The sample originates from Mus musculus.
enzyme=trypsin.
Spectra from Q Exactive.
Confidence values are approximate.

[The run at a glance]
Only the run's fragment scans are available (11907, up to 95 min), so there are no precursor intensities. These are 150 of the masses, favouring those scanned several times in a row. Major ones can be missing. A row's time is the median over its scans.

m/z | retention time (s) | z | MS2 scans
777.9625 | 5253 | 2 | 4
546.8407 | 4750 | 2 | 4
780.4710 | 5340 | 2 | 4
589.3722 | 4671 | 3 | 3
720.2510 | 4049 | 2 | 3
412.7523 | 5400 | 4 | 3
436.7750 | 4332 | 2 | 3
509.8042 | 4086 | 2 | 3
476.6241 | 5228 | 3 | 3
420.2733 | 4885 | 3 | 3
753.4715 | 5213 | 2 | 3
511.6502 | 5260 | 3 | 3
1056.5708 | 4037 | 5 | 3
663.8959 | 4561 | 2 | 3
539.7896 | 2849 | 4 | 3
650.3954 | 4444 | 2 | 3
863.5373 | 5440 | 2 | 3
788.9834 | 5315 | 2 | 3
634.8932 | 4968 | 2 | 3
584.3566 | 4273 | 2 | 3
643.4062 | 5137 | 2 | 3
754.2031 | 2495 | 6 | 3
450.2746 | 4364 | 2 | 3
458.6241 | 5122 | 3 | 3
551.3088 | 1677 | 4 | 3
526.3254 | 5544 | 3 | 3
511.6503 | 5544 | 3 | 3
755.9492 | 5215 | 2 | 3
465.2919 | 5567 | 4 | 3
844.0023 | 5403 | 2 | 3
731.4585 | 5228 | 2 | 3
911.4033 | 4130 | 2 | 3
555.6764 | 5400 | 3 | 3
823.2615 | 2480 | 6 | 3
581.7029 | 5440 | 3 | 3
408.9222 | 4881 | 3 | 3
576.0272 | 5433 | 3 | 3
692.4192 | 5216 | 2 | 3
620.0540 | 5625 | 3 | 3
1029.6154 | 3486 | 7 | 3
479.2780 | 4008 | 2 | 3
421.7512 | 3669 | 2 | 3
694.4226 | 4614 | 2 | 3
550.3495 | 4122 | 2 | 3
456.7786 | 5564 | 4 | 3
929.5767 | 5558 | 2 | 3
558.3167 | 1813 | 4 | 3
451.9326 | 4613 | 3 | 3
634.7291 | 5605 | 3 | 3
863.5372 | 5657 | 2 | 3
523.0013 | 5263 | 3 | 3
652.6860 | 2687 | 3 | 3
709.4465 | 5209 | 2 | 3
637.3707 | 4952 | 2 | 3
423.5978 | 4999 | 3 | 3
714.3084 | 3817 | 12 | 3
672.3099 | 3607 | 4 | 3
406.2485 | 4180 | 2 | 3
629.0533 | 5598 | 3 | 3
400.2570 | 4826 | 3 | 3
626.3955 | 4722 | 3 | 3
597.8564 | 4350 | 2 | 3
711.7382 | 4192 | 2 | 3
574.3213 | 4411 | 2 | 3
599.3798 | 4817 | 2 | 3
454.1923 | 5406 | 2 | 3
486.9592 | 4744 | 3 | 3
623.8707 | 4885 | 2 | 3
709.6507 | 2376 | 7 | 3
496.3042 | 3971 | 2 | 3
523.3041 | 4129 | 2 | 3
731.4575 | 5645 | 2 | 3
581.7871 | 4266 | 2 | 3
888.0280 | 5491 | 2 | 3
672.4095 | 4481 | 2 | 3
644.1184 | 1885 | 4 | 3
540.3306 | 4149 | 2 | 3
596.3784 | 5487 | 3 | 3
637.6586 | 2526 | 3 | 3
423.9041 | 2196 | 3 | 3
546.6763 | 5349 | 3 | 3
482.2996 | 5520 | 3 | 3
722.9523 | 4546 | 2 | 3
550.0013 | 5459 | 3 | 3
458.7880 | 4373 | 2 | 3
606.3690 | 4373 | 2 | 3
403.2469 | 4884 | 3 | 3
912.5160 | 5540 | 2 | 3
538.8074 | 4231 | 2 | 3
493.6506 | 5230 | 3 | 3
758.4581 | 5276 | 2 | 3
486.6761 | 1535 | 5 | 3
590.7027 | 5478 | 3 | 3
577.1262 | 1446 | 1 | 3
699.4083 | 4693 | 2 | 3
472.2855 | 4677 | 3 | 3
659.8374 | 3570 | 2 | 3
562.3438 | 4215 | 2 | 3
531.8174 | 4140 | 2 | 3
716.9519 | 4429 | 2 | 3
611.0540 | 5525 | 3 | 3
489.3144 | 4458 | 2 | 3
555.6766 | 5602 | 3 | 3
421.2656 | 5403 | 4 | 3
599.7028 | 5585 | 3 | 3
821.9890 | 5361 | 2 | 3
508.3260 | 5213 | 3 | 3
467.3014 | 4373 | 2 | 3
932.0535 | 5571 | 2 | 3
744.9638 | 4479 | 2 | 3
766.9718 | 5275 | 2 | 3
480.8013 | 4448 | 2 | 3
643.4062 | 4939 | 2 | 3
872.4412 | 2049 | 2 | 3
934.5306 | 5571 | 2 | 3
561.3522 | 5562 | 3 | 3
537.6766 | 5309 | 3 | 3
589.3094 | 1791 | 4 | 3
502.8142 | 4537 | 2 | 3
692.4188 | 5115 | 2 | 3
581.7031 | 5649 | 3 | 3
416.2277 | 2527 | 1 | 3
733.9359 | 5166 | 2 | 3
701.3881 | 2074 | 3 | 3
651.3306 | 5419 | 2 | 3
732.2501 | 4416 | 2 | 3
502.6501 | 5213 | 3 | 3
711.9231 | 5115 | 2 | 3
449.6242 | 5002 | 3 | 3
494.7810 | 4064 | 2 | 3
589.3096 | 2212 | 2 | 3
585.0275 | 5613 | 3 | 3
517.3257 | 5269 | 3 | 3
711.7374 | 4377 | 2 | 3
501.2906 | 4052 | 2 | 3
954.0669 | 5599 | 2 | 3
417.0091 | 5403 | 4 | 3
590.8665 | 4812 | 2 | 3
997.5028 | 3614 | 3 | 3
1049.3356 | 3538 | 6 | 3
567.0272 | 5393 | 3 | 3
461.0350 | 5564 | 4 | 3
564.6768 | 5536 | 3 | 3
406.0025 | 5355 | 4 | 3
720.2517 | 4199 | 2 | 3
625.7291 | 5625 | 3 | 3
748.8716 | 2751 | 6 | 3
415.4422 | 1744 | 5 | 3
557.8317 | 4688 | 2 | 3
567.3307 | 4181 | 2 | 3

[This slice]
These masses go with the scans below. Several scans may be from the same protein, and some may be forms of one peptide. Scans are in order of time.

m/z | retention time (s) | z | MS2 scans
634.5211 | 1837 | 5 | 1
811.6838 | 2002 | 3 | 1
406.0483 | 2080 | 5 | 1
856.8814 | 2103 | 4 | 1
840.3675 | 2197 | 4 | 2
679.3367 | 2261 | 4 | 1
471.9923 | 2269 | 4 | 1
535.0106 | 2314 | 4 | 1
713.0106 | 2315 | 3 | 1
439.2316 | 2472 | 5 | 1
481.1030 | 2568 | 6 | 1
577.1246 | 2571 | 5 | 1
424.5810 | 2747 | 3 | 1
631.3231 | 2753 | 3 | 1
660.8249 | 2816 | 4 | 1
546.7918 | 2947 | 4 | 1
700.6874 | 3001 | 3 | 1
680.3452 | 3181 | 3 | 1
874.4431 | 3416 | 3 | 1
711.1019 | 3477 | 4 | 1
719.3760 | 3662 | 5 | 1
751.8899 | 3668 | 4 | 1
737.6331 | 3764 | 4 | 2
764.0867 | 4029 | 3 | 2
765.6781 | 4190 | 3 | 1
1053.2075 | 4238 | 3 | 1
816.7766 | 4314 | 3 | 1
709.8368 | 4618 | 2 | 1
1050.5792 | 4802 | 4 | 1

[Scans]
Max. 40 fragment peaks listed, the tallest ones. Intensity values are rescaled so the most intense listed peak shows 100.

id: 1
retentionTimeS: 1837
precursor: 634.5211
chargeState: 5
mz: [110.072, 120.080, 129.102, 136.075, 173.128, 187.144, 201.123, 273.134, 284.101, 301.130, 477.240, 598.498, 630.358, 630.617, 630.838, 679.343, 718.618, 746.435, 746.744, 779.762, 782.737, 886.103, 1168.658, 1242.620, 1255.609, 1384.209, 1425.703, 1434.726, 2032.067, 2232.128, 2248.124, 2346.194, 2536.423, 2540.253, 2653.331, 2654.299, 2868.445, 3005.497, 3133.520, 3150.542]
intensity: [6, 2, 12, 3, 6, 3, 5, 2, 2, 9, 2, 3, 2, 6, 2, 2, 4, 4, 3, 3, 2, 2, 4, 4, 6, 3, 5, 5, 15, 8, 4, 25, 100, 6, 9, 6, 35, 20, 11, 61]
Peptide call: YHTINGHNAEVRKALSRQEMQEVQSSR
ID confidence: good
Source protein: Heterogeneous nuclear ribonucleoproteins A2/B1 (Hnrnpa2b1, O88569)
Marked peaks: 110.072 imm. H, 136.075 imm. Y, 273.134 a(2), 301.130 b(2), 477.240 y(4), 782.737 y(20)+++, 1384.209 y(24)++, 1425.703 y(25)-H2O++, 1434.726 y(25)++, 2032.067 y(17), 2232.128 y(19), 2346.194 y(20), 2540.253 y(22), 2654.299 y(23), 2868.445 y(25), 3005.497 y(26)

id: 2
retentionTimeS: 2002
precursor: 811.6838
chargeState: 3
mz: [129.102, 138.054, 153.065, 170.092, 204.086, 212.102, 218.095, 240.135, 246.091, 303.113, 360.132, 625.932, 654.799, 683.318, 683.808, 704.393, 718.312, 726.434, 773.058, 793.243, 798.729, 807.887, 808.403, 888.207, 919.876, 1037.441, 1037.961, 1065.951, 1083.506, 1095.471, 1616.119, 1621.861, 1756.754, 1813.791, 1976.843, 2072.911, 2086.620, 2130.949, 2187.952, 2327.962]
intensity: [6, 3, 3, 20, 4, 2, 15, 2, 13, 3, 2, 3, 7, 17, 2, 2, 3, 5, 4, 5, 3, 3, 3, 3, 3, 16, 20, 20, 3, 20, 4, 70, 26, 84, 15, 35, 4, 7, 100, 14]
Peptide call: NMGGPYGGGNYGPGGSGGSGGYGGRSR
ID confidence: good
Source protein: Heterogeneous nuclear ribonucleoproteins A2/B1 (Hnrnpa2b1, O88569)
Marked peaks: 212.102 internal GGP, 218.095 a(2), 246.091 b(2), 303.113 b(3), 360.132 b(4), 654.799 y(15)++, 683.318 y(16)++, 1037.441 y(23)++, 1065.951 y(24)++, 1756.754 y(20), 1813.791 y(21), 1976.843 y(22), 2130.949 y(24), 2187.952 y(25)

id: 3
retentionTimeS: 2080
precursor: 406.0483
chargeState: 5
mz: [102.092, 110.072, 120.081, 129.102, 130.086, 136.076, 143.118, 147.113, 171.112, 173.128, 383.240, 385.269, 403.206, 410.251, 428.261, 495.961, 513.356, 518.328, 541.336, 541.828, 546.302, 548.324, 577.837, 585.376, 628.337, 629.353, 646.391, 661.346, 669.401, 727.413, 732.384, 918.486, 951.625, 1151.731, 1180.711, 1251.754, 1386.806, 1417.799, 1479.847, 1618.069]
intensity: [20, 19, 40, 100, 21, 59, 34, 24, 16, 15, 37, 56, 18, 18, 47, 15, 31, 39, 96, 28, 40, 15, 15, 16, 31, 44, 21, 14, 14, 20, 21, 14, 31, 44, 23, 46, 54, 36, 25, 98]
Peptide call: ARLSLVSRSPSLLQSGVKK
ID confidence: good
Source protein: Myb-binding protein 1A (Mybbp1a, Q7TPV4)
Marked peaks: 129.102 y(1)-H2O, 130.086 y(1)-NH3, 147.113 y(1), 410.251 b(4)-H2O, 428.261 b(4), 495.961 y(14)+++, 518.328 y(5), 577.837 b(11)++, 629.353 y(6)-NH3, 646.391 y(6), 1386.806 y(13)

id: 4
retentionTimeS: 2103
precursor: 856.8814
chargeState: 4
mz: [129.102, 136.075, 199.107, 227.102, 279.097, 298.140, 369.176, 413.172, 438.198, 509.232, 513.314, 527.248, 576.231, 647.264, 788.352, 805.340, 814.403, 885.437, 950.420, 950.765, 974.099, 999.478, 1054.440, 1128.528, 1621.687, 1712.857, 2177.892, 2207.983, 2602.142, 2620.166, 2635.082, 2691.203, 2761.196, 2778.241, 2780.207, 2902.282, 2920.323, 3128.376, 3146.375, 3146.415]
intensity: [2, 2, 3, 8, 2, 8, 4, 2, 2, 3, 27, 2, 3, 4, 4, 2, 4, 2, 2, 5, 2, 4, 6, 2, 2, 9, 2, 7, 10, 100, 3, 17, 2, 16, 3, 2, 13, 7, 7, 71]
Peptide call: no reliable match

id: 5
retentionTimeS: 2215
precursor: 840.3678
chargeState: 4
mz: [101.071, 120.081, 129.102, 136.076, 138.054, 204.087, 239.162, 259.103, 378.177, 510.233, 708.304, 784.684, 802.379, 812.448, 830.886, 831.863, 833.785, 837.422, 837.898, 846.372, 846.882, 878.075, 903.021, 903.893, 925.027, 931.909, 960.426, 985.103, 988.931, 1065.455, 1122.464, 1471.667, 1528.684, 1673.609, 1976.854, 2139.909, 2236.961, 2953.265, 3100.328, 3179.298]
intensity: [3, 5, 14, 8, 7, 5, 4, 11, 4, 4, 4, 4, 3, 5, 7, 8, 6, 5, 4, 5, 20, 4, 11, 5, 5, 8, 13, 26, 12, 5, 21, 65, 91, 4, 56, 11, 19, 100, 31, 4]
Peptide call: SGNFGGSRNMGGPYGGGNYGPGGSGGSGGYGGRSRY
ID confidence: good
Source protein: Heterogeneous nuclear ribonucleoproteins A2/B1 (Hnrnpa2b1, O88569)
Marked peaks: 120.081 imm. F, 136.076 imm. Y, 259.103 b(3), 510.233 y(17)+++, 846.372 y(18)++, 931.909 y(20)++, 960.426 y(21)++, 985.103 y(32)+++, 988.931 y(22)++, 1065.455 b(11), 1122.464 b(12), 1471.667 y(16), 1528.684 y(17), 1976.854 y(22), 2139.909 y(23), 2236.961 y(24), 2953.265 y(32), 3100.328 y(33)

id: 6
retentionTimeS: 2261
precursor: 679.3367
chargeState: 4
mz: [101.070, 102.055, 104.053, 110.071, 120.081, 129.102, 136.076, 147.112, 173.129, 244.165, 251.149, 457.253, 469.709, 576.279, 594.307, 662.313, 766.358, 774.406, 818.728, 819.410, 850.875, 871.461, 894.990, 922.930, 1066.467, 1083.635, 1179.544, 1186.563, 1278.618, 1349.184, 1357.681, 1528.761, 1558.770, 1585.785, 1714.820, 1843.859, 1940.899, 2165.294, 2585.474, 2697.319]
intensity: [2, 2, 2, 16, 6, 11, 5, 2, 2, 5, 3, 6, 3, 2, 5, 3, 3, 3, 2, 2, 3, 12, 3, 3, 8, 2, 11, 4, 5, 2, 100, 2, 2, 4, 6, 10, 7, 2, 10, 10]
Peptide call: RNSVHGDGDQLVIHGEEPPFTNAPK
ID confidence: firm
Source protein: Tissue factor (F3, P20352)
Marked peaks: 101.070 imm. Q, 102.055 imm. E, 110.071 imm. H, 120.081 imm. F, 129.102 y(1)-H2O, 147.112 y(1), 244.165 y(2), 251.149 internal IH, 457.253 b(4), 469.709 b(9)++, 594.307 b(5), 662.313 y(12)++, 766.358 b(7), 774.406 y(7), 871.461 y(8), 1066.467 b(10), 1179.544 b(11), 1186.563 y(11), 1278.618 b(12), 1528.761 b(14), 1585.785 b(15), 1714.820 b(16), 1843.859 b(17), 1940.899 b(18)

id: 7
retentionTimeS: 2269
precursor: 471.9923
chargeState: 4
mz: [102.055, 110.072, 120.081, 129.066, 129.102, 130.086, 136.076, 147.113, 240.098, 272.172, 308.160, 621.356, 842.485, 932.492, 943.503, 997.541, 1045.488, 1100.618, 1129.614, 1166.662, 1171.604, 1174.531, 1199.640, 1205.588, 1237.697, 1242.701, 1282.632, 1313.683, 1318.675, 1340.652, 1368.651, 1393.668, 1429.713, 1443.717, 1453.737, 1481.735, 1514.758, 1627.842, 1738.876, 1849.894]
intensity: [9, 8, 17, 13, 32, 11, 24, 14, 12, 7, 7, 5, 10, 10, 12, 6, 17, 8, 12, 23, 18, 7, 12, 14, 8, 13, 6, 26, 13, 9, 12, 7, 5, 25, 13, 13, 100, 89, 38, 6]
Peptide call: EQLARLEERSSEFYK
ID confidence: good
Source protein: MICOS complex subunit Mic19 (Chchd3, Q9CRB9)
Marked peaks: 102.055 a(1), 120.081 imm. F, 129.102 y(1)-H2O, 130.086 y(1)-NH3, 136.076 imm. Y, 147.113 y(1), 240.098 b(2)-H2O, 1045.488 y(8), 1174.531 y(9), 1282.632 b(11)-NH3, 1443.717 y(11), 1514.758 y(12), 1627.842 y(13), 1738.876 y(14)-NH3

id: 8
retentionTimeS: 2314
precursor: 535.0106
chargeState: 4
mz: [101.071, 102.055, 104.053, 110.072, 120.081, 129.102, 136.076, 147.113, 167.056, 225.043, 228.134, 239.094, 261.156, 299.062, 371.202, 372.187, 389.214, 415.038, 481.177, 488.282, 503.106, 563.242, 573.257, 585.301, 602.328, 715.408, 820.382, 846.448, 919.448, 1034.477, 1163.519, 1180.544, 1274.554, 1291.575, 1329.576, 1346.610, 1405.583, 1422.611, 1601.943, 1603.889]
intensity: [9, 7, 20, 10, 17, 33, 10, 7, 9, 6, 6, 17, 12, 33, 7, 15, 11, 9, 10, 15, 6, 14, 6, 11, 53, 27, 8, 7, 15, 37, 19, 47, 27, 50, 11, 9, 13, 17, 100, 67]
Peptide call: GRMSMKEVDEQMLNVQNK
ID confidence: firm
Source protein: Tubulin beta-4B chain (Tubb4b, P68372) (or a close relative)
Marked peaks: 101.071 imm. Q, 102.055 imm. E, 104.053 imm. M, 129.102 y(1)-H2O, 147.113 y(1), 228.134 internal LN, 261.156 y(2), 371.202 y(3)-H2O, 372.187 y(3)-NH3, 389.214 y(3), 488.282 y(4), 563.242 b(5), 573.257 b(10)-H2O++, 585.301 y(5)-NH3, 602.328 y(5), 715.408 y(6), 820.382 b(7), 846.448 y(7), 919.448 b(8), 1034.477 b(9), 1163.519 b(10), 1274.554 b(11)-NH3, 1291.575 b(11), 1405.583 b(12)-NH3, 1422.611 b(12)

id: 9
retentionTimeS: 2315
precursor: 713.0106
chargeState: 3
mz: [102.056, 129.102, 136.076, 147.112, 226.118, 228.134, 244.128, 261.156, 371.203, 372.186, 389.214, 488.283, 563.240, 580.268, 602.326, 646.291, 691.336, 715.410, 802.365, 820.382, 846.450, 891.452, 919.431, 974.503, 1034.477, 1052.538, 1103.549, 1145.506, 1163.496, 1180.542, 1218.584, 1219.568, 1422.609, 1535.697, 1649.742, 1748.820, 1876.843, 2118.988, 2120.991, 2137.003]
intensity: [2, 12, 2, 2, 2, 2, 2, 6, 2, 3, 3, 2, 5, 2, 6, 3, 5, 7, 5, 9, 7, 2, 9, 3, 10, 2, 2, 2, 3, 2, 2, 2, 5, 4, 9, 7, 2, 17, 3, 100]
The same neutral mass as scan 8, in a different charge state and at about the same time. Shared peaks include that scan's b(12), y(1), y(2), y(3), y(4), y(5), y(6) and y(7).
Peptide call: GRMSMKEVDEQMLNVQNK
ID confidence: firm
Source protein: Tubulin beta-4B chain (Tubb4b, P68372) (or a close relative)
Marked peaks: 102.056 imm. E, 129.102 y(1)-H2O, 147.112 y(1), 228.134 internal LN, 244.128 y(2)-NH3, 261.156 y(2), 371.203 y(3)-H2O, 372.186 y(3)-NH3, 389.214 y(3), 488.283 y(4), 563.240 b(5), 602.326 y(5), 646.291 b(11)++, 691.336 b(6), 715.410 y(6), 802.365 b(7)-H2O, 820.382 b(7), 846.450 y(7), 974.503 y(8), 1034.477 b(9), 1103.549 y(9), 1145.506 b(10)-H2O, 1218.584 y(10), 1422.609 b(12), 1535.697 b(13), 1649.742 b(14), 1748.820 b(15), 1876.843 b(16), 2137.003 p

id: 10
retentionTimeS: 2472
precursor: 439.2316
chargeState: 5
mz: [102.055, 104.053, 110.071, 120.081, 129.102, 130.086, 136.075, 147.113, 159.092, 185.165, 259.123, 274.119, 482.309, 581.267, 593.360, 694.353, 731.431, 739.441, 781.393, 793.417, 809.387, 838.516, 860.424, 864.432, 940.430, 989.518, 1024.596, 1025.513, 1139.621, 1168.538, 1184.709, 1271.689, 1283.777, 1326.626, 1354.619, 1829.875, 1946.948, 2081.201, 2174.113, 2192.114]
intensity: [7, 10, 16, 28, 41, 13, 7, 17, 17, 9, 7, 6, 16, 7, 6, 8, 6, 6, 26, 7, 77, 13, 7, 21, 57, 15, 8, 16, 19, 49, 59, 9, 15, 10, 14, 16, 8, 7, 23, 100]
Peptide call: RKEEEHMIDWVEKHVVK
ID confidence: firm
Source protein: ATP synthase peripheral stalk subunit b, mitochondrial (Atp5pb, Q9CQQ7)
Marked peaks: 102.055 imm. E, 104.053 imm. M, 110.071 imm. H, 129.102 y(1)-H2O, 130.086 y(1)-NH3, 147.113 y(1), 159.092 imm. W, 482.309 y(4), 739.441 y(6), 781.393 a(6), 809.387 b(6), 838.516 y(7), 940.430 b(7), 1024.596 y(8), 1139.621 y(9), 1168.538 b(9), 1326.626 a(10), 1354.619 b(10), 1829.875 b(14)-H2O, 1946.948 b(15), 2192.114 p
Probably mixed in: SQIHDIVLVGGSTRIPKIQK, charge 5, m/z 438.66; its peaks: 581.267 b(5), 694.353 b(6), 793.417 b(7), 1184.709 y(11), 1283.777 y(12)

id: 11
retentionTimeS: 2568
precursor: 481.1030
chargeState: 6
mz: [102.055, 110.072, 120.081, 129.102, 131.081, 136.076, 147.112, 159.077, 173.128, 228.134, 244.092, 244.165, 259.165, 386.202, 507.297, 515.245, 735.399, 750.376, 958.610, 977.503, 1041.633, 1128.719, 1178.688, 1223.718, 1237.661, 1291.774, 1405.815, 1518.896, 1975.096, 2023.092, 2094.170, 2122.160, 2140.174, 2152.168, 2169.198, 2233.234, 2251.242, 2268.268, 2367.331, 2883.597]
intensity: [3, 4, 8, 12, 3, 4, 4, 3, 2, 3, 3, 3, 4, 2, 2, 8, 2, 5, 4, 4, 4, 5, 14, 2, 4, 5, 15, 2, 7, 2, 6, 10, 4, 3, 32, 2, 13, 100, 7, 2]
Peptide call: SAINEVVTREYTINIHKRIHGVGFK
ID confidence: firm
Source protein: Large ribosomal subunit protein eL31 (Rpl31, P62900)
Marked peaks: 102.055 imm. E, 110.072 imm. H, 120.081 imm. F, 129.102 y(1)-H2O, 131.081 a(2), 136.076 imm. Y, 147.112 y(1), 159.077 b(2), 228.134 internal IN, 244.092 internal NE, 244.165 a(3), 386.202 b(4), 507.297 y(5), 515.245 b(5), 1041.633 y(9), 1178.688 y(10), 1291.774 y(11), 1405.815 y(12), 1518.896 y(13), 2152.168 y(18)-NH3, 2169.198 y(18), 2251.242 y(19)-NH3, 2268.268 y(19), 2367.331 y(20)

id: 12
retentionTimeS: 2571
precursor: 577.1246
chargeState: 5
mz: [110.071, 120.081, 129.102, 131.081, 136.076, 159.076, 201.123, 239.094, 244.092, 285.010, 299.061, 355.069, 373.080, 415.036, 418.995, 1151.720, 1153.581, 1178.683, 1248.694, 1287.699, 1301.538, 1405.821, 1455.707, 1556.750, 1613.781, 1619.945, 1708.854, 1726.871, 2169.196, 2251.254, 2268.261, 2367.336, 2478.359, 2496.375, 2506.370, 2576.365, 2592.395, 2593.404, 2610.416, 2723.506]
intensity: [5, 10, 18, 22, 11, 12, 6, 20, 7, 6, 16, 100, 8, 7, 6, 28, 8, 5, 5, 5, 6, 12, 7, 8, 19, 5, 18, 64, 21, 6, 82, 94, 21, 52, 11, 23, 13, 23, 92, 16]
Same neutral mass as scan 11, in a different charge state and at about the same time. The peaks in common include that scan's b(2), y(10), y(12), y(18), y(19) and y(20).
Peptide call: SAINEVVTREYTINIHKRIHGVGFK
ID confidence: good
Source protein: Large ribosomal subunit protein eL31 (Rpl31, P62900)
Marked peaks: 110.071 imm. H, 120.081 imm. F, 129.102 y(1)-H2O, 131.081 a(2), 136.076 imm. Y, 159.076 b(2), 201.123 internal VT, 244.092 internal NE, 1178.683 y(10), 1248.694 y(21)++, 1405.821 y(12), 1619.945 y(14), 2169.196 y(18), 2251.254 y(19)-NH3, 2268.261 y(19), 2367.336 y(20), 2478.359 y(21)-H2O, 2496.375 y(21), 2592.395 y(22)-H2O, 2593.404 y(22)-NH3, 2610.416 y(22), 2723.506 y(23)

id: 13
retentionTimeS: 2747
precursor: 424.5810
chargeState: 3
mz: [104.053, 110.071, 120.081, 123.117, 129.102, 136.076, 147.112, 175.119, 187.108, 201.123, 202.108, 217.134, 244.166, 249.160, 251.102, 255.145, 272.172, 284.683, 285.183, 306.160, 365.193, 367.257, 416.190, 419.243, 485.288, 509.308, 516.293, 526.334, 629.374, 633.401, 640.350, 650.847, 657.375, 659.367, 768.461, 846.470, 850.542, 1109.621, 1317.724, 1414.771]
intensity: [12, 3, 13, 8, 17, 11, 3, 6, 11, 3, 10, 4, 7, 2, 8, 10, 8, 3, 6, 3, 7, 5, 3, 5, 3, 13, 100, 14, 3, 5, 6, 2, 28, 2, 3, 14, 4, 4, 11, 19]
Peptide call: KLAVNMVPFPR
ID confidence: firm
Source protein: Tubulin beta-4B chain (Tubb4b, P68372) (or a close relative)
Marked peaks: 104.053 imm. M, 120.081 imm. F, 175.119 y(1), 255.145 y(2)-NH3, 272.172 y(2), 365.193 y(6)-NH3++, 419.243 y(3), 509.308 b(5)-NH3, 516.293 y(4), 526.334 b(5), 640.350 b(6)-NH3, 657.375 b(6)

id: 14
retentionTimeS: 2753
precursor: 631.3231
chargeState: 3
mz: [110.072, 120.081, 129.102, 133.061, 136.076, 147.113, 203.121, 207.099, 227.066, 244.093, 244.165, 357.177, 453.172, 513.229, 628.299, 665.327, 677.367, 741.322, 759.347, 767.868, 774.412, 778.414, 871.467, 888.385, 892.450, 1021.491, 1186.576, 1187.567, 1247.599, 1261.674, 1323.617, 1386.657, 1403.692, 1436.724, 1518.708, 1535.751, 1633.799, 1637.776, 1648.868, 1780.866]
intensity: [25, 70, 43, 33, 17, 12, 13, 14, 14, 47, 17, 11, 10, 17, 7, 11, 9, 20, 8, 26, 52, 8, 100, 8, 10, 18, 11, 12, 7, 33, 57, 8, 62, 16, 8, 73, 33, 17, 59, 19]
Against scan 6, this peptide measures about 822.37 Da lighter. Shared peaks include scan 6's y(1), y(2), y(7), y(8) and y(11). Moved by the same mass: that scan's b(10) to 244.093 (b(2) here), b(11) to 357.177 (b(3) here), b(16) to 892.450 (b(8) here), b(17) to 1021.491 (b(9) here).
Peptide call: DQLVIHGEEPPFTNAPK
ID confidence: firm
Source protein: Tissue factor (F3, P20352)
Marked peaks: 110.072 imm. H, 120.081 imm. F, 129.102 y(1)-H2O, 147.113 y(1), 227.066 b(2)-NH3, 244.093 b(2), 244.165 y(2), 357.177 b(3), 453.172 internal HGEE, 677.367 y(6), 774.412 y(7), 871.467 y(8), 892.450 b(8), 1021.491 b(9), 1186.576 y(11), 1323.617 y(12), 1436.724 y(13), 1648.868 y(15)

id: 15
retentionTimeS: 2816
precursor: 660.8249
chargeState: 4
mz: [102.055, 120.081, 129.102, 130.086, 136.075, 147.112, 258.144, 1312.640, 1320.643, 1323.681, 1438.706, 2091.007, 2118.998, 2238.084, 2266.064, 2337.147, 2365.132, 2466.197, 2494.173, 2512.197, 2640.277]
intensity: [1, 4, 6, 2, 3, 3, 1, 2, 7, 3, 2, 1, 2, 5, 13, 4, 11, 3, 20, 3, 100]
Peptide call: RLFYSTFATDDRREGMTAFVEK
ID confidence: good
Source protein: Enoyl-CoA hydratase, mitochondrial (Echs1, Q8BH95)
Marked peaks: 102.055 imm. E, 120.081 imm. F, 129.102 y(1)-H2O, 130.086 y(1)-NH3, 136.075 imm. Y, 147.112 y(1), 258.144 y(2)-H2O, 1320.643 p++, 1323.681 y(11), 1438.706 y(12), 2091.007 a(18), 2118.998 b(18), 2266.064 b(19), 2337.147 a(20), 2365.132 b(20), 2494.173 b(21), 2640.277 p

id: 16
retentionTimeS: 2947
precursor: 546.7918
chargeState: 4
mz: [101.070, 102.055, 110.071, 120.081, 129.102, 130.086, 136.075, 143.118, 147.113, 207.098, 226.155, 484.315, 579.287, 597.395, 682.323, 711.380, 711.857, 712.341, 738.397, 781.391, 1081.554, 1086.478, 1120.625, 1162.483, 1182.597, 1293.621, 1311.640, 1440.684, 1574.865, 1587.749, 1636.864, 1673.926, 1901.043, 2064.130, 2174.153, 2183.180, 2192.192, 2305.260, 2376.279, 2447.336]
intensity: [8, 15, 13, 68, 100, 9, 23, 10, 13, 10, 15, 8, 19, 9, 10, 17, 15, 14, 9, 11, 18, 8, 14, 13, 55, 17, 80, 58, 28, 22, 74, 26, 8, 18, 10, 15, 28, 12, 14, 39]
Peptide call: LKELIFEETARFQPGYRS
ID confidence: good
Source protein: Mitogen-activated protein kinase 1 (Mapk1, P63085)
Marked peaks: 101.070 imm. Q, 102.055 imm. E, 120.081 imm. F, 136.075 imm. Y, 484.315 b(4), 579.287 y(5), 597.395 b(5), 1081.554 y(9), 1182.597 y(10), 1293.621 y(11)-H2O, 1311.640 y(11), 1440.684 y(12), 1587.749 y(13)

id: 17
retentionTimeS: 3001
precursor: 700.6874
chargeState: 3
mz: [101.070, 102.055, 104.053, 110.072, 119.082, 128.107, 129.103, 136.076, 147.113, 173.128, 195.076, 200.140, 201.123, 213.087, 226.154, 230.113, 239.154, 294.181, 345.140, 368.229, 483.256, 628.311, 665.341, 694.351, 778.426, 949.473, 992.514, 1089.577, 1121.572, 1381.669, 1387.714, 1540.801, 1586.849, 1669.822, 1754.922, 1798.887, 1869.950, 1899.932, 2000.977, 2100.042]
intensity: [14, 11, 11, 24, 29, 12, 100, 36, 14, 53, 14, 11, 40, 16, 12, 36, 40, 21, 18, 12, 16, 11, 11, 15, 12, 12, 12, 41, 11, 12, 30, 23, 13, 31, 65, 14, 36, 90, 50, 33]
Peptide call: VTTEEYQKAAEEVEAKFK
ID confidence: good
Source protein: MICOS complex subunit Mic19 (Chchd3, Q9CRB9)
Marked peaks: 101.070 imm. Q, 102.055 imm. E, 129.103 y(1)-H2O, 136.076 imm. Y, 147.113 y(1), 173.128 a(2), 201.123 b(2), 294.181 y(2), 1121.572 y(10), 1540.801 y(13), 1798.887 y(15), 1899.932 y(16), 2000.977 y(17), 2100.042 p
Probably mixed in: TQDPAKAPNSPDVLEIEFK, charge 3, m/z 700.36; its peaks: 230.113 b(2), 345.140 b(3), 1089.577 y(9), 1387.714 y(12), 1586.849 y(14), 1754.922 y(16), 1869.950 y(17)

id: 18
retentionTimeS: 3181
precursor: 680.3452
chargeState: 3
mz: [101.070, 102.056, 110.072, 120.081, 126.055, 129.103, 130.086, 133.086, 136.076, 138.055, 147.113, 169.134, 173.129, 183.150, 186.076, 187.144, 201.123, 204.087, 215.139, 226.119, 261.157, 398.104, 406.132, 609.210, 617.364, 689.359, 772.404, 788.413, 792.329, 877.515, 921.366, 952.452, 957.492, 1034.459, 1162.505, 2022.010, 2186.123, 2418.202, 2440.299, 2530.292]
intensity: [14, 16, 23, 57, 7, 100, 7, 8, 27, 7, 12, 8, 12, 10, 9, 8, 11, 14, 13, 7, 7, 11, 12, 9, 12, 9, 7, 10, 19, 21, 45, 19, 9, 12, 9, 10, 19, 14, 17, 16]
Peptide call: (+42.01)-SRNYNDELQFLDKINK
ID confidence: good
Source protein: RNA-splicing ligase RtcB homolog (Rtcb, Q99LF4)
Marked peaks: 101.070 imm. Q, 102.056 a(1), 120.081 imm. F, 129.103 y(1)-H2O, 130.086 y(1)-NH3, 136.076 imm. Y, 147.113 y(1), 261.157 y(2), 617.364 y(5), 792.329 b(6), 877.515 y(7), 921.366 b(7), 1034.459 b(8), 1162.505 b(9)

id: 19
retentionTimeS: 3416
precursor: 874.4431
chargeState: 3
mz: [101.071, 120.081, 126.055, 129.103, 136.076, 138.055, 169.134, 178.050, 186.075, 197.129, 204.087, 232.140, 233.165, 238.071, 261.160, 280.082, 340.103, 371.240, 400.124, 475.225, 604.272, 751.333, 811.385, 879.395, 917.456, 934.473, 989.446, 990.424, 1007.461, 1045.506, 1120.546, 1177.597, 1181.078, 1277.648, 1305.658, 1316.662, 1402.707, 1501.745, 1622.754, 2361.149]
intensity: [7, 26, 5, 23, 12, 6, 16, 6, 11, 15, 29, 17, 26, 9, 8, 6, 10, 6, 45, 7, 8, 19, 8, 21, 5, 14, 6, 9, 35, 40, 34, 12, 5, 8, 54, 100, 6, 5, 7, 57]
Peptide call: FLPYRDTNLGQPVIQQFEQDGR
ID confidence: firm
Source protein: Tissue factor (F3, P20352)
Marked peaks: 101.071 imm. Q, 120.081 imm. F, 136.076 imm. Y, 169.134 internal PV-CO, 197.129 internal PV, 232.140 y(2), 233.165 a(2), 261.160 b(2), 475.225 y(4), 604.272 y(5), 751.333 y(6), 879.395 y(7), 989.446 y(8)-H2O, 990.424 y(8)-NH3, 1007.461 y(8), 1120.546 y(9), 1177.597 b(10), 1181.078 y(20)++, 1305.658 b(11), 1316.662 y(11), 1402.707 b(12), 1501.745 y(13), 2361.149 y(20)

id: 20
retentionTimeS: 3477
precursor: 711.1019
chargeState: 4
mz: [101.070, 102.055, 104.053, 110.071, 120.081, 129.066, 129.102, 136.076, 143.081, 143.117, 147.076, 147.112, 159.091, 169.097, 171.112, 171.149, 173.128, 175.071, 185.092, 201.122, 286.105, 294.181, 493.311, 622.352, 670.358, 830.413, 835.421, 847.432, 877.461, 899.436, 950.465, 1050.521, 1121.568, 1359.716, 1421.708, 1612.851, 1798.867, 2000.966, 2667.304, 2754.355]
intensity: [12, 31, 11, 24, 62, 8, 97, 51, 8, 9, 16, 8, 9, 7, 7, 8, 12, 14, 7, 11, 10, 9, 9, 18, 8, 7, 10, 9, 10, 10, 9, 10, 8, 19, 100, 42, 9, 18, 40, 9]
Compared with scan 17, this peptide measures about 741.34 Da heavier. Recurring here: that scan's y(1), y(2), y(10), y(15) and y(17).
Peptide call: SSEFYKVTTEEYQKAAEEVEAKFK
ID confidence: firm
Source protein: MICOS complex subunit Mic19 (Chchd3, Q9CRB9)
Marked peaks: 101.070 imm. Q, 102.055 imm. E, 120.081 imm. F, 129.102 y(1)-H2O, 136.076 imm. Y, 143.081 internal AA, 147.076 a(2), 147.112 y(1), 173.128 internal VT-CO, 175.071 b(2), 201.122 internal VT, 286.105 b(3)-H2O, 294.181 y(2), 493.311 y(4), 622.352 y(5), 835.421 y(14)++, 950.465 y(16)++, 1050.521 y(18)++, 1121.568 y(10), 1359.716 y(12)-H2O, 1798.867 y(15), 2000.966 y(17), 2667.304 y(22), 2754.355 y(23)

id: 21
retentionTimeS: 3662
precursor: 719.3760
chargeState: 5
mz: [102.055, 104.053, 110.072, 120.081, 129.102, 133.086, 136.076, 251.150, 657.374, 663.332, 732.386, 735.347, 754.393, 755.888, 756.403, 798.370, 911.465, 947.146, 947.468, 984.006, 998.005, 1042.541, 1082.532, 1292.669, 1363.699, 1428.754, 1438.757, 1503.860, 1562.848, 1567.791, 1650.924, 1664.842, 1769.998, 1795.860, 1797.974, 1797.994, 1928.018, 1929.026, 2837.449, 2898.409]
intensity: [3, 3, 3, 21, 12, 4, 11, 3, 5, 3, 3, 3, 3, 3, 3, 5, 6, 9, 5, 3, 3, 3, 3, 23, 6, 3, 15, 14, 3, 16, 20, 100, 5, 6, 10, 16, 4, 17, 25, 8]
Peptide call: KLAVNMVPFPRLHFFMPGFAPLTSRGSQQYR
ID confidence: good
Source protein: Tubulin beta-4B chain (Tubb4b, P68372) (or a close relative)
Marked peaks: 104.053 imm. M, 110.072 imm. H, 120.081 imm. F, 136.076 imm. Y, 251.150 internal LH, 657.374 b(6), 755.888 y(13)++, 1082.532 y(9), 1292.669 y(11), 1363.699 y(12), 1503.860 b(13), 1567.791 y(14), 1650.924 b(14), 1664.842 y(15), 1769.998 a(15), 1797.994 b(15), 1929.026 b(16), 2837.449 y(24)

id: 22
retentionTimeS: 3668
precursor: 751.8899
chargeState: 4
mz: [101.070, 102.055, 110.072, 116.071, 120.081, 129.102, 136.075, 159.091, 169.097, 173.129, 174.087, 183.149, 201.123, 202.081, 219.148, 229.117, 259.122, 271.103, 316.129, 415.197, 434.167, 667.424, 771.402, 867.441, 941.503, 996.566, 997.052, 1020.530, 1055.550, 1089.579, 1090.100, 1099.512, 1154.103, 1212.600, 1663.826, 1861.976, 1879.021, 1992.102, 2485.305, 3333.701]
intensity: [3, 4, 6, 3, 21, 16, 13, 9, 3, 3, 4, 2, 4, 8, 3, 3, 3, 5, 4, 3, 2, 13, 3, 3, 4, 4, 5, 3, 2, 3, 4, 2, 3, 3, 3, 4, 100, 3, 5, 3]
Peptide call: NSSYFVEWIPNNVKTAVC(+57.02)DIPPRGLK
ID confidence: good
Source protein: Tubulin beta-4B chain (Tubb4b, P68372) (or a close relative)
Marked peaks: 102.055 imm. E, 120.081 imm. F, 129.102 y(1)-H2O, 136.075 imm. Y, 159.091 imm. W, 174.087 a(2), 201.123 internal VE-CO, 202.081 b(2), 229.117 internal VE, 271.103 b(3)-H2O, 316.129 internal EW, 415.197 internal VEW, 434.167 b(4)-H2O, 667.424 y(6), 996.566 y(18)++, 1055.550 y(9), 1089.579 y(19)++, 1154.103 y(20)++, 1861.976 y(17)-NH3, 1879.021 y(17), 1992.102 y(18)

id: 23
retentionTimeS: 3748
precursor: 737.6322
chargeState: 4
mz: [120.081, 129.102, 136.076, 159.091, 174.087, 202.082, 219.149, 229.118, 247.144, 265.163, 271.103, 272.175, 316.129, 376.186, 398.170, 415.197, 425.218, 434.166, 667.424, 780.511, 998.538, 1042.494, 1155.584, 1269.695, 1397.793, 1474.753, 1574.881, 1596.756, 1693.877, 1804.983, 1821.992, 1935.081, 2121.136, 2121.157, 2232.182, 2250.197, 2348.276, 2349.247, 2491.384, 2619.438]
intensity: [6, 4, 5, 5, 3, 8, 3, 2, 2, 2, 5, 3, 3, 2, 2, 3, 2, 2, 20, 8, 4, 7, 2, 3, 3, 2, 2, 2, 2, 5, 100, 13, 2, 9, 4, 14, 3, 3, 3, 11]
Against scan 22, this peptide measures about 57.03 Da lighter. The peaks in common include scan 22's b(2) and y(6). Shifted by that mass: scan 22's y(9) to 998.538, y(17) to 1821.992, y(18) to 1935.081.
Peptide call: NSSYFVEWIPNNVKTAVCDIPPRGLK
ID confidence: good
Source protein: Tubulin beta-4B chain (Tubb4b, P68372) (or a close relative)
Marked peaks: 120.081 imm. F, 129.102 y(1)-H2O, 136.076 imm. Y, 159.091 imm. W, 174.087 a(2), 202.082 b(2), 219.149 internal FV-CO, 229.118 internal VE, 247.144 internal FV, 271.103 b(3)-H2O, 316.129 internal EW, 376.186 internal FVE, 398.170 internal SYF, 415.197 internal VEW, 434.166 b(4)-H2O, 667.424 y(6), 780.511 y(7), 998.538 y(9), 1269.695 y(12), 1397.793 y(13), 1804.983 y(17)-NH3, 1821.992 y(17), 1935.081 y(18), 2121.157 y(19), 2232.182 y(20)-H2O, 2250.197 y(20), 2349.247 y(21)

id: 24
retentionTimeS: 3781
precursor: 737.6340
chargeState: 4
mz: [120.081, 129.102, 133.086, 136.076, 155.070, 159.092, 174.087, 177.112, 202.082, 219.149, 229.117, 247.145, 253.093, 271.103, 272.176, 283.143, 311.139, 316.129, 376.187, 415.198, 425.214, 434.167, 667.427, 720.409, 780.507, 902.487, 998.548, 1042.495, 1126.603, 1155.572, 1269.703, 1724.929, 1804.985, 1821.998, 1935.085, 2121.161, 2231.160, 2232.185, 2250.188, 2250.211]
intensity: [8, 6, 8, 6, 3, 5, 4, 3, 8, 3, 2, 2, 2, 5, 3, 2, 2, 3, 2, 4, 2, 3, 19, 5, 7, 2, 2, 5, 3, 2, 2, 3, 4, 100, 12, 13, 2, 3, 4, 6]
The same precursor as scan 23. Recurring here: scan 23's y(6), y(7), y(9), y(12), y(17), y(18), y(19) and y(20).
Peptide call: NSSYFVEWIPNNVKTAVCDIPPRGLK
ID confidence: good
Source protein: Tubulin beta-4B chain (Tubb4b, P68372) (or a close relative)
Marked peaks: 120.081 imm. F, 129.102 y(1)-H2O, 136.076 imm. Y, 159.092 imm. W, 174.087 a(2), 202.082 b(2), 219.149 internal FV-CO, 229.117 internal VE, 247.145 internal FV, 271.103 b(3)-H2O, 283.143 internal YF-CO, 311.139 internal YF, 316.129 internal EW, 376.187 internal FVE, 415.198 internal VEW, 425.214 internal PNNV, 434.167 b(4)-H2O, 667.427 y(6), 780.507 y(7), 902.487 y(17)-H2O++, 998.548 y(9), 1269.703 y(12), 1724.929 y(16), 1804.985 y(17)-NH3, 1821.998 y(17), 1935.085 y(18), 2121.161 y(19), 2232.185 y(20)-H2O, 2250.211 y(20)

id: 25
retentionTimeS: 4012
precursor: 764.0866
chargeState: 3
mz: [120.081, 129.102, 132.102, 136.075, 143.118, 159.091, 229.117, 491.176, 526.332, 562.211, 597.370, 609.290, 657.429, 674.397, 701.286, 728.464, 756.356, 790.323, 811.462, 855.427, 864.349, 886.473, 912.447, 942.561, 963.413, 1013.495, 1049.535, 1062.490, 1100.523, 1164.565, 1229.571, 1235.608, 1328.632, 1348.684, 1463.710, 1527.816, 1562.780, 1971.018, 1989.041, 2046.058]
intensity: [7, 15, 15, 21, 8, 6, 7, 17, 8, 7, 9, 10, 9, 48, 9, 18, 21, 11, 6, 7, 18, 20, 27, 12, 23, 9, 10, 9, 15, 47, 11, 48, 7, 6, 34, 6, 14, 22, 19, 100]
Peptide call: AYVRLAPDYDALDVANKIGII
ID confidence: firm
Source protein: Large ribosomal subunit protein uL23 (Rpl23a, P62751)
Marked peaks: 132.102 y(1), 136.075 imm. Y, 229.117 internal LD, 491.176 internal PDYD, 562.211 internal PDYDA, 657.429 y(6), 674.397 b(6), 728.464 y(7), 886.473 b(8), 942.561 y(9), 1049.535 b(9), 1164.565 b(10), 1235.608 b(11), 1348.684 b(12), 1463.710 b(13), 1562.780 b(14), 1971.018 b(18)-H2O, 1989.041 b(18), 2046.058 b(19)
Probably mixed in: WGEAGAEYVVESTGVFTTMEK, charge 3, m/z 764.36; its peaks: 609.290 y(5), 701.286 b(7), 756.356 y(6), 855.427 y(7), 864.349 b(8), 912.447 y(8), 963.413 b(9), 1013.495 y(9), 1062.490 b(10), 1100.523 y(10), 1229.571 y(11), 1328.632 y(12)

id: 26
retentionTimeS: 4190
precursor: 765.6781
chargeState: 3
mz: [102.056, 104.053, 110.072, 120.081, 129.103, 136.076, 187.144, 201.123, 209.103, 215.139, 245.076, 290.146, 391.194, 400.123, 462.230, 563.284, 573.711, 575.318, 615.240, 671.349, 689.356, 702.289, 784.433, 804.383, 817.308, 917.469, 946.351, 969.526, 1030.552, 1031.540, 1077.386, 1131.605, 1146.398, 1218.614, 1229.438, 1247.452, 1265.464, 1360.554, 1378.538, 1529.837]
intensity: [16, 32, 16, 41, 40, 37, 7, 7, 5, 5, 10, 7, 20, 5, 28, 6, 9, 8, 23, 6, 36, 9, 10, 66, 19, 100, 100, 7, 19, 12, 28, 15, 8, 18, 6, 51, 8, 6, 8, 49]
Peptide call: HADGSFSDEMSTILDNLATRD
ID confidence: firm
Source protein: Pro-glucagon (Gcg, P55095)
Marked peaks: 102.056 imm. E, 104.053 imm. M, 110.072 imm. H, 120.081 imm. F, 187.144 internal TI-CO, 209.103 b(2), 215.139 internal TI, 245.076 internal DE, 290.146 y(2), 391.194 y(3), 462.230 y(4), 573.711 b(11)-H2O++, 575.318 y(5), 671.349 y(6)-H2O, 689.356 y(6), 702.289 b(7), 804.383 y(7), 817.308 b(8), 917.469 y(8), 946.351 b(9), 1030.552 y(9), 1077.386 b(10), 1131.605 y(10), 1247.452 b(12)-H2O, 1265.464 b(12), 1360.554 b(13)-H2O, 1378.538 b(13)

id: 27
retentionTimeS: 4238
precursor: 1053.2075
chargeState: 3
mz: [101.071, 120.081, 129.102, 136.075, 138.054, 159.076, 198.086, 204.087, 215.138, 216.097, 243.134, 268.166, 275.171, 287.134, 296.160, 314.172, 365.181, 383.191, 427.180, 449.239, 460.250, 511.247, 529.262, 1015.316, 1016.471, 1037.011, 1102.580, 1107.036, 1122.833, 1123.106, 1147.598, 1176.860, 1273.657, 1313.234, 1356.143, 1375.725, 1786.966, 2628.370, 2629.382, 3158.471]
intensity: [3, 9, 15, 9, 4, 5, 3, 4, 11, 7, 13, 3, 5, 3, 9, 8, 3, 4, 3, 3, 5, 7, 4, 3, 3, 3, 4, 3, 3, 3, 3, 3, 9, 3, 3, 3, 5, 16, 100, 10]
Peptide call: unknown

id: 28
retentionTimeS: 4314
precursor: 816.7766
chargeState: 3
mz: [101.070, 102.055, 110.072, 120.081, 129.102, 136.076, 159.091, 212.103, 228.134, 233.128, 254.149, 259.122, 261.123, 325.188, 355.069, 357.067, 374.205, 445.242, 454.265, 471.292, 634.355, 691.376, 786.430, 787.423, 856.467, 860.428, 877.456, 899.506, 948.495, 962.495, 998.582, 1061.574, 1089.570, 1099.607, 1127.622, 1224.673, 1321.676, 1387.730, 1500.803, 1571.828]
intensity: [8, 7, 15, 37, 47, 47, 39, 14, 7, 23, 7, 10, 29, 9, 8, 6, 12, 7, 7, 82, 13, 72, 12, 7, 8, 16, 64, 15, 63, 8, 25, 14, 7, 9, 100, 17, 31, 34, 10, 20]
Peptide call: ASINMLRIVEPYIAWGYPNLK
ID confidence: firm
Source protein: Large ribosomal subunit protein uL30 (Rpl7, P14148)
Marked peaks: 102.055 imm. E, 129.102 y(1)-H2O, 136.076 imm. Y, 159.091 imm. W, 212.103 internal PN, 228.134 internal IN, 233.128 internal PY-CO, 254.149 b(3)-H2O, 261.123 internal PY, 325.188 internal PNL, 374.205 internal PYI, 445.242 internal PYIA, 454.265 y(4)-NH3, 471.292 y(4), 634.355 y(5), 691.376 y(6), 786.430 b(7), 860.428 y(7)-NH3, 877.456 y(7), 899.506 b(8), 948.495 y(8), 998.582 b(9), 1061.574 y(9), 1127.622 b(10), 1224.673 b(11), 1387.730 b(12)

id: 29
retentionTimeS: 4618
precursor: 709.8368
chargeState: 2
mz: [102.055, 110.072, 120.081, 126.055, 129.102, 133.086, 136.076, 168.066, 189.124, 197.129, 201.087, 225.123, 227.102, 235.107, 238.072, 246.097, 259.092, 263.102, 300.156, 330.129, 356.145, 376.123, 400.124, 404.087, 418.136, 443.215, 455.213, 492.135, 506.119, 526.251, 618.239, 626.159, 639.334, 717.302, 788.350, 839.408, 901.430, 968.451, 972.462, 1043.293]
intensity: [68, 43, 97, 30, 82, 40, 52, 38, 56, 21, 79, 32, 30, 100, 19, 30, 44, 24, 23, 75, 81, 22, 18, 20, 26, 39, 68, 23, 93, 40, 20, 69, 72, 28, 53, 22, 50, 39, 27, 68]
Peptide call: DFPEEVAIAEELG
ID confidence: firm
Source protein: Pro-glucagon (Gcg, P55095)
Marked peaks: 102.055 imm. E, 120.081 imm. F, 189.124 y(2), 235.107 a(2), 263.102 b(2), 300.156 y(3)-H2O, 330.129 internal AEE, 356.145 internal PEE, 443.215 internal IAEE, 455.213 internal PEEV, 526.251 internal PEEVA, 618.239 b(5), 639.334 internal PEEVAI, 717.302 b(6), 788.350 b(7), 901.430 b(8), 972.462 b(9)

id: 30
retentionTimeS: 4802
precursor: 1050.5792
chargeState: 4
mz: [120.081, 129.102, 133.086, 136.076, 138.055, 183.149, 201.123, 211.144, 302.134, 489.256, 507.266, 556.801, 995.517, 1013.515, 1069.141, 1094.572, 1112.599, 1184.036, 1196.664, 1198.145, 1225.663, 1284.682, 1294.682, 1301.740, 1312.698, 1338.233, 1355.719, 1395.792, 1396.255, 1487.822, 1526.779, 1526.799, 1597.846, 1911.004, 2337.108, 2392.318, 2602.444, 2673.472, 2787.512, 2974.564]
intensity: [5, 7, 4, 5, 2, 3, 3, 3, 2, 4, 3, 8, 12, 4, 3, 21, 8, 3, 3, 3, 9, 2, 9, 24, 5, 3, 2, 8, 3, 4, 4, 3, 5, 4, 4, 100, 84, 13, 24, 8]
Peptide call: SERLPDLTTVISVDAPLPGTLLLDDIVAAGGKEQNLAQLR
ID confidence: good
Source protein: Medium-chain acyl-CoA ligase ACSF2, mitochondrial (Acsf2, Q8VCW8)
Marked peaks: 183.149 internal LP-CO, 201.123 internal TV, 211.144 internal LP, 302.134 internal SVD, 507.266 b(9)++, 556.801 b(10)++, 995.517 b(9)-H2O, 1013.515 b(9), 1094.572 b(10)-H2O, 1112.599 b(10), 1196.664 y(23)++, 1225.663 b(11), 1284.682 y(12), 1294.682 b(12)-H2O, 1301.740 y(25)++, 1312.698 b(12), 1355.719 y(13), 1487.822 y(29)++, 1526.799 b(14), 1597.846 b(15), 1911.004 y(18), 2392.318 y(23), 2602.444 y(25), 2673.472 y(26), 2974.564 y(29)

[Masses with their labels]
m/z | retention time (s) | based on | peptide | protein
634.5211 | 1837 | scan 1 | YHTINGHNAEVRKALSRQEMQEVQSSR | Hnrnpa2b1
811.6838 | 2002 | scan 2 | NMGGPYGGGNYGPGGSGGSGGYGGRSR | Hnrnpa2b1
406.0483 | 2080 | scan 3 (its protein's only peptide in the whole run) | ARLSLVSRSPSLLQSGVKK | Mybbp1a (rests on one peptide)
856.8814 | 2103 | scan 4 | unassigned | -
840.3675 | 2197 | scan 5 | SGNFGGSRNMGGPYGGGNYGPGGSGGSGGYGGRSRY | Hnrnpa2b1
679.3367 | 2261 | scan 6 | RNSVHGDGDQLVIHGEEPPFTNAPK | F3
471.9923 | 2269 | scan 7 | EQLARLEERSSEFYK | Chchd3
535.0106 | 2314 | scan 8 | GRMSMKEVDEQMLNVQNK | Tubb4b (or a close relative)
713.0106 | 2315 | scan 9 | GRMSMKEVDEQMLNVQNK | Tubb4b (or a close relative)
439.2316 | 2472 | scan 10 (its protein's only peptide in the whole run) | RKEEEHMIDWVEKHVVK | Atp5pb (rests on one peptide)
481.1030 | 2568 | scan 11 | SAINEVVTREYTINIHKRIHGVGFK | Rpl31
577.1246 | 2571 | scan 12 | SAINEVVTREYTINIHKRIHGVGFK | Rpl31
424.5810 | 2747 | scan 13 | KLAVNMVPFPR | Tubb4b (or a close relative)
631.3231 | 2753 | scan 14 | DQLVIHGEEPPFTNAPK | F3
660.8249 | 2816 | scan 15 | RLFYSTFATDDRREGMTAFVEK | Echs1
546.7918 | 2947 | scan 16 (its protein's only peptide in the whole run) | LKELIFEETARFQPGYRS | Mapk1 (rests on one peptide)
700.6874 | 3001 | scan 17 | VTTEEYQKAAEEVEAKFK | Chchd3
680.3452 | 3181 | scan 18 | (+42.01)-SRNYNDELQFLDKINK | Rtcb
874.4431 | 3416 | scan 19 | FLPYRDTNLGQPVIQQFEQDGR | F3
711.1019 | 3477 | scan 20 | SSEFYKVTTEEYQKAAEEVEAKFK | Chchd3
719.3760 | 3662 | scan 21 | KLAVNMVPFPRLHFFMPGFAPLTSRGSQQYR | Tubb4b (or a close relative)
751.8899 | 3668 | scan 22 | NSSYFVEWIPNNVKTAVC(+57.02)DIPPRGLK | Tubb4b (or a close relative)
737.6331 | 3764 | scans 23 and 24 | NSSYFVEWIPNNVKTAVCDIPPRGLK | Tubb4b (or a close relative)
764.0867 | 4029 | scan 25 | AYVRLAPDYDALDVANKIGII | Rpl23a
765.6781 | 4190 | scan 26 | HADGSFSDEMSTILDNLATRD | Gcg
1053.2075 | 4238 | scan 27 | unassigned | -
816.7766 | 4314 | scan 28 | ASINMLRIVEPYIAWGYPNLK | Rpl7
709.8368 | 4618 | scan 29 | DFPEEVAIAEELG | Gcg
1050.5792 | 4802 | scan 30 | SERLPDLTTVISVDAPLPGTLLLDDIVAAGGKEQNLAQLR | Acsf2

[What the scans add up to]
- Scans 1, 2 and 5: 3 peptides of Heterogeneous nuclear ribonucleoproteins A2/B1 (Hnrnpa2b1, O88569). These scans cover residues 174-200 and 318-353 of its 353 residues.
- Scans 6, 14 and 19: 3 peptides of Tissue factor (F3, P20352). These scans cover residues 107-153 of its 294 residues.
- Scans 7, 17 and 20: 3 peptides of MICOS complex subunit Mic19 (Chchd3, Q9CRB9). These scans cover residues 143-175 of its 227 residues.
- Scans 8, 9, 13, 21, 22, 23 and 24: 4 peptides of Tubulin beta-4B chain (Tubb4b, P68372). These scans cover residues 252-282 and 319-362 of its 445 residues. Each could also come from a close relative.
- Scans 26 and 29: 2 peptides of Pro-glucagon (Gcg, P55095). These scans cover residues 131-143 and 146-166 of its 180 residues.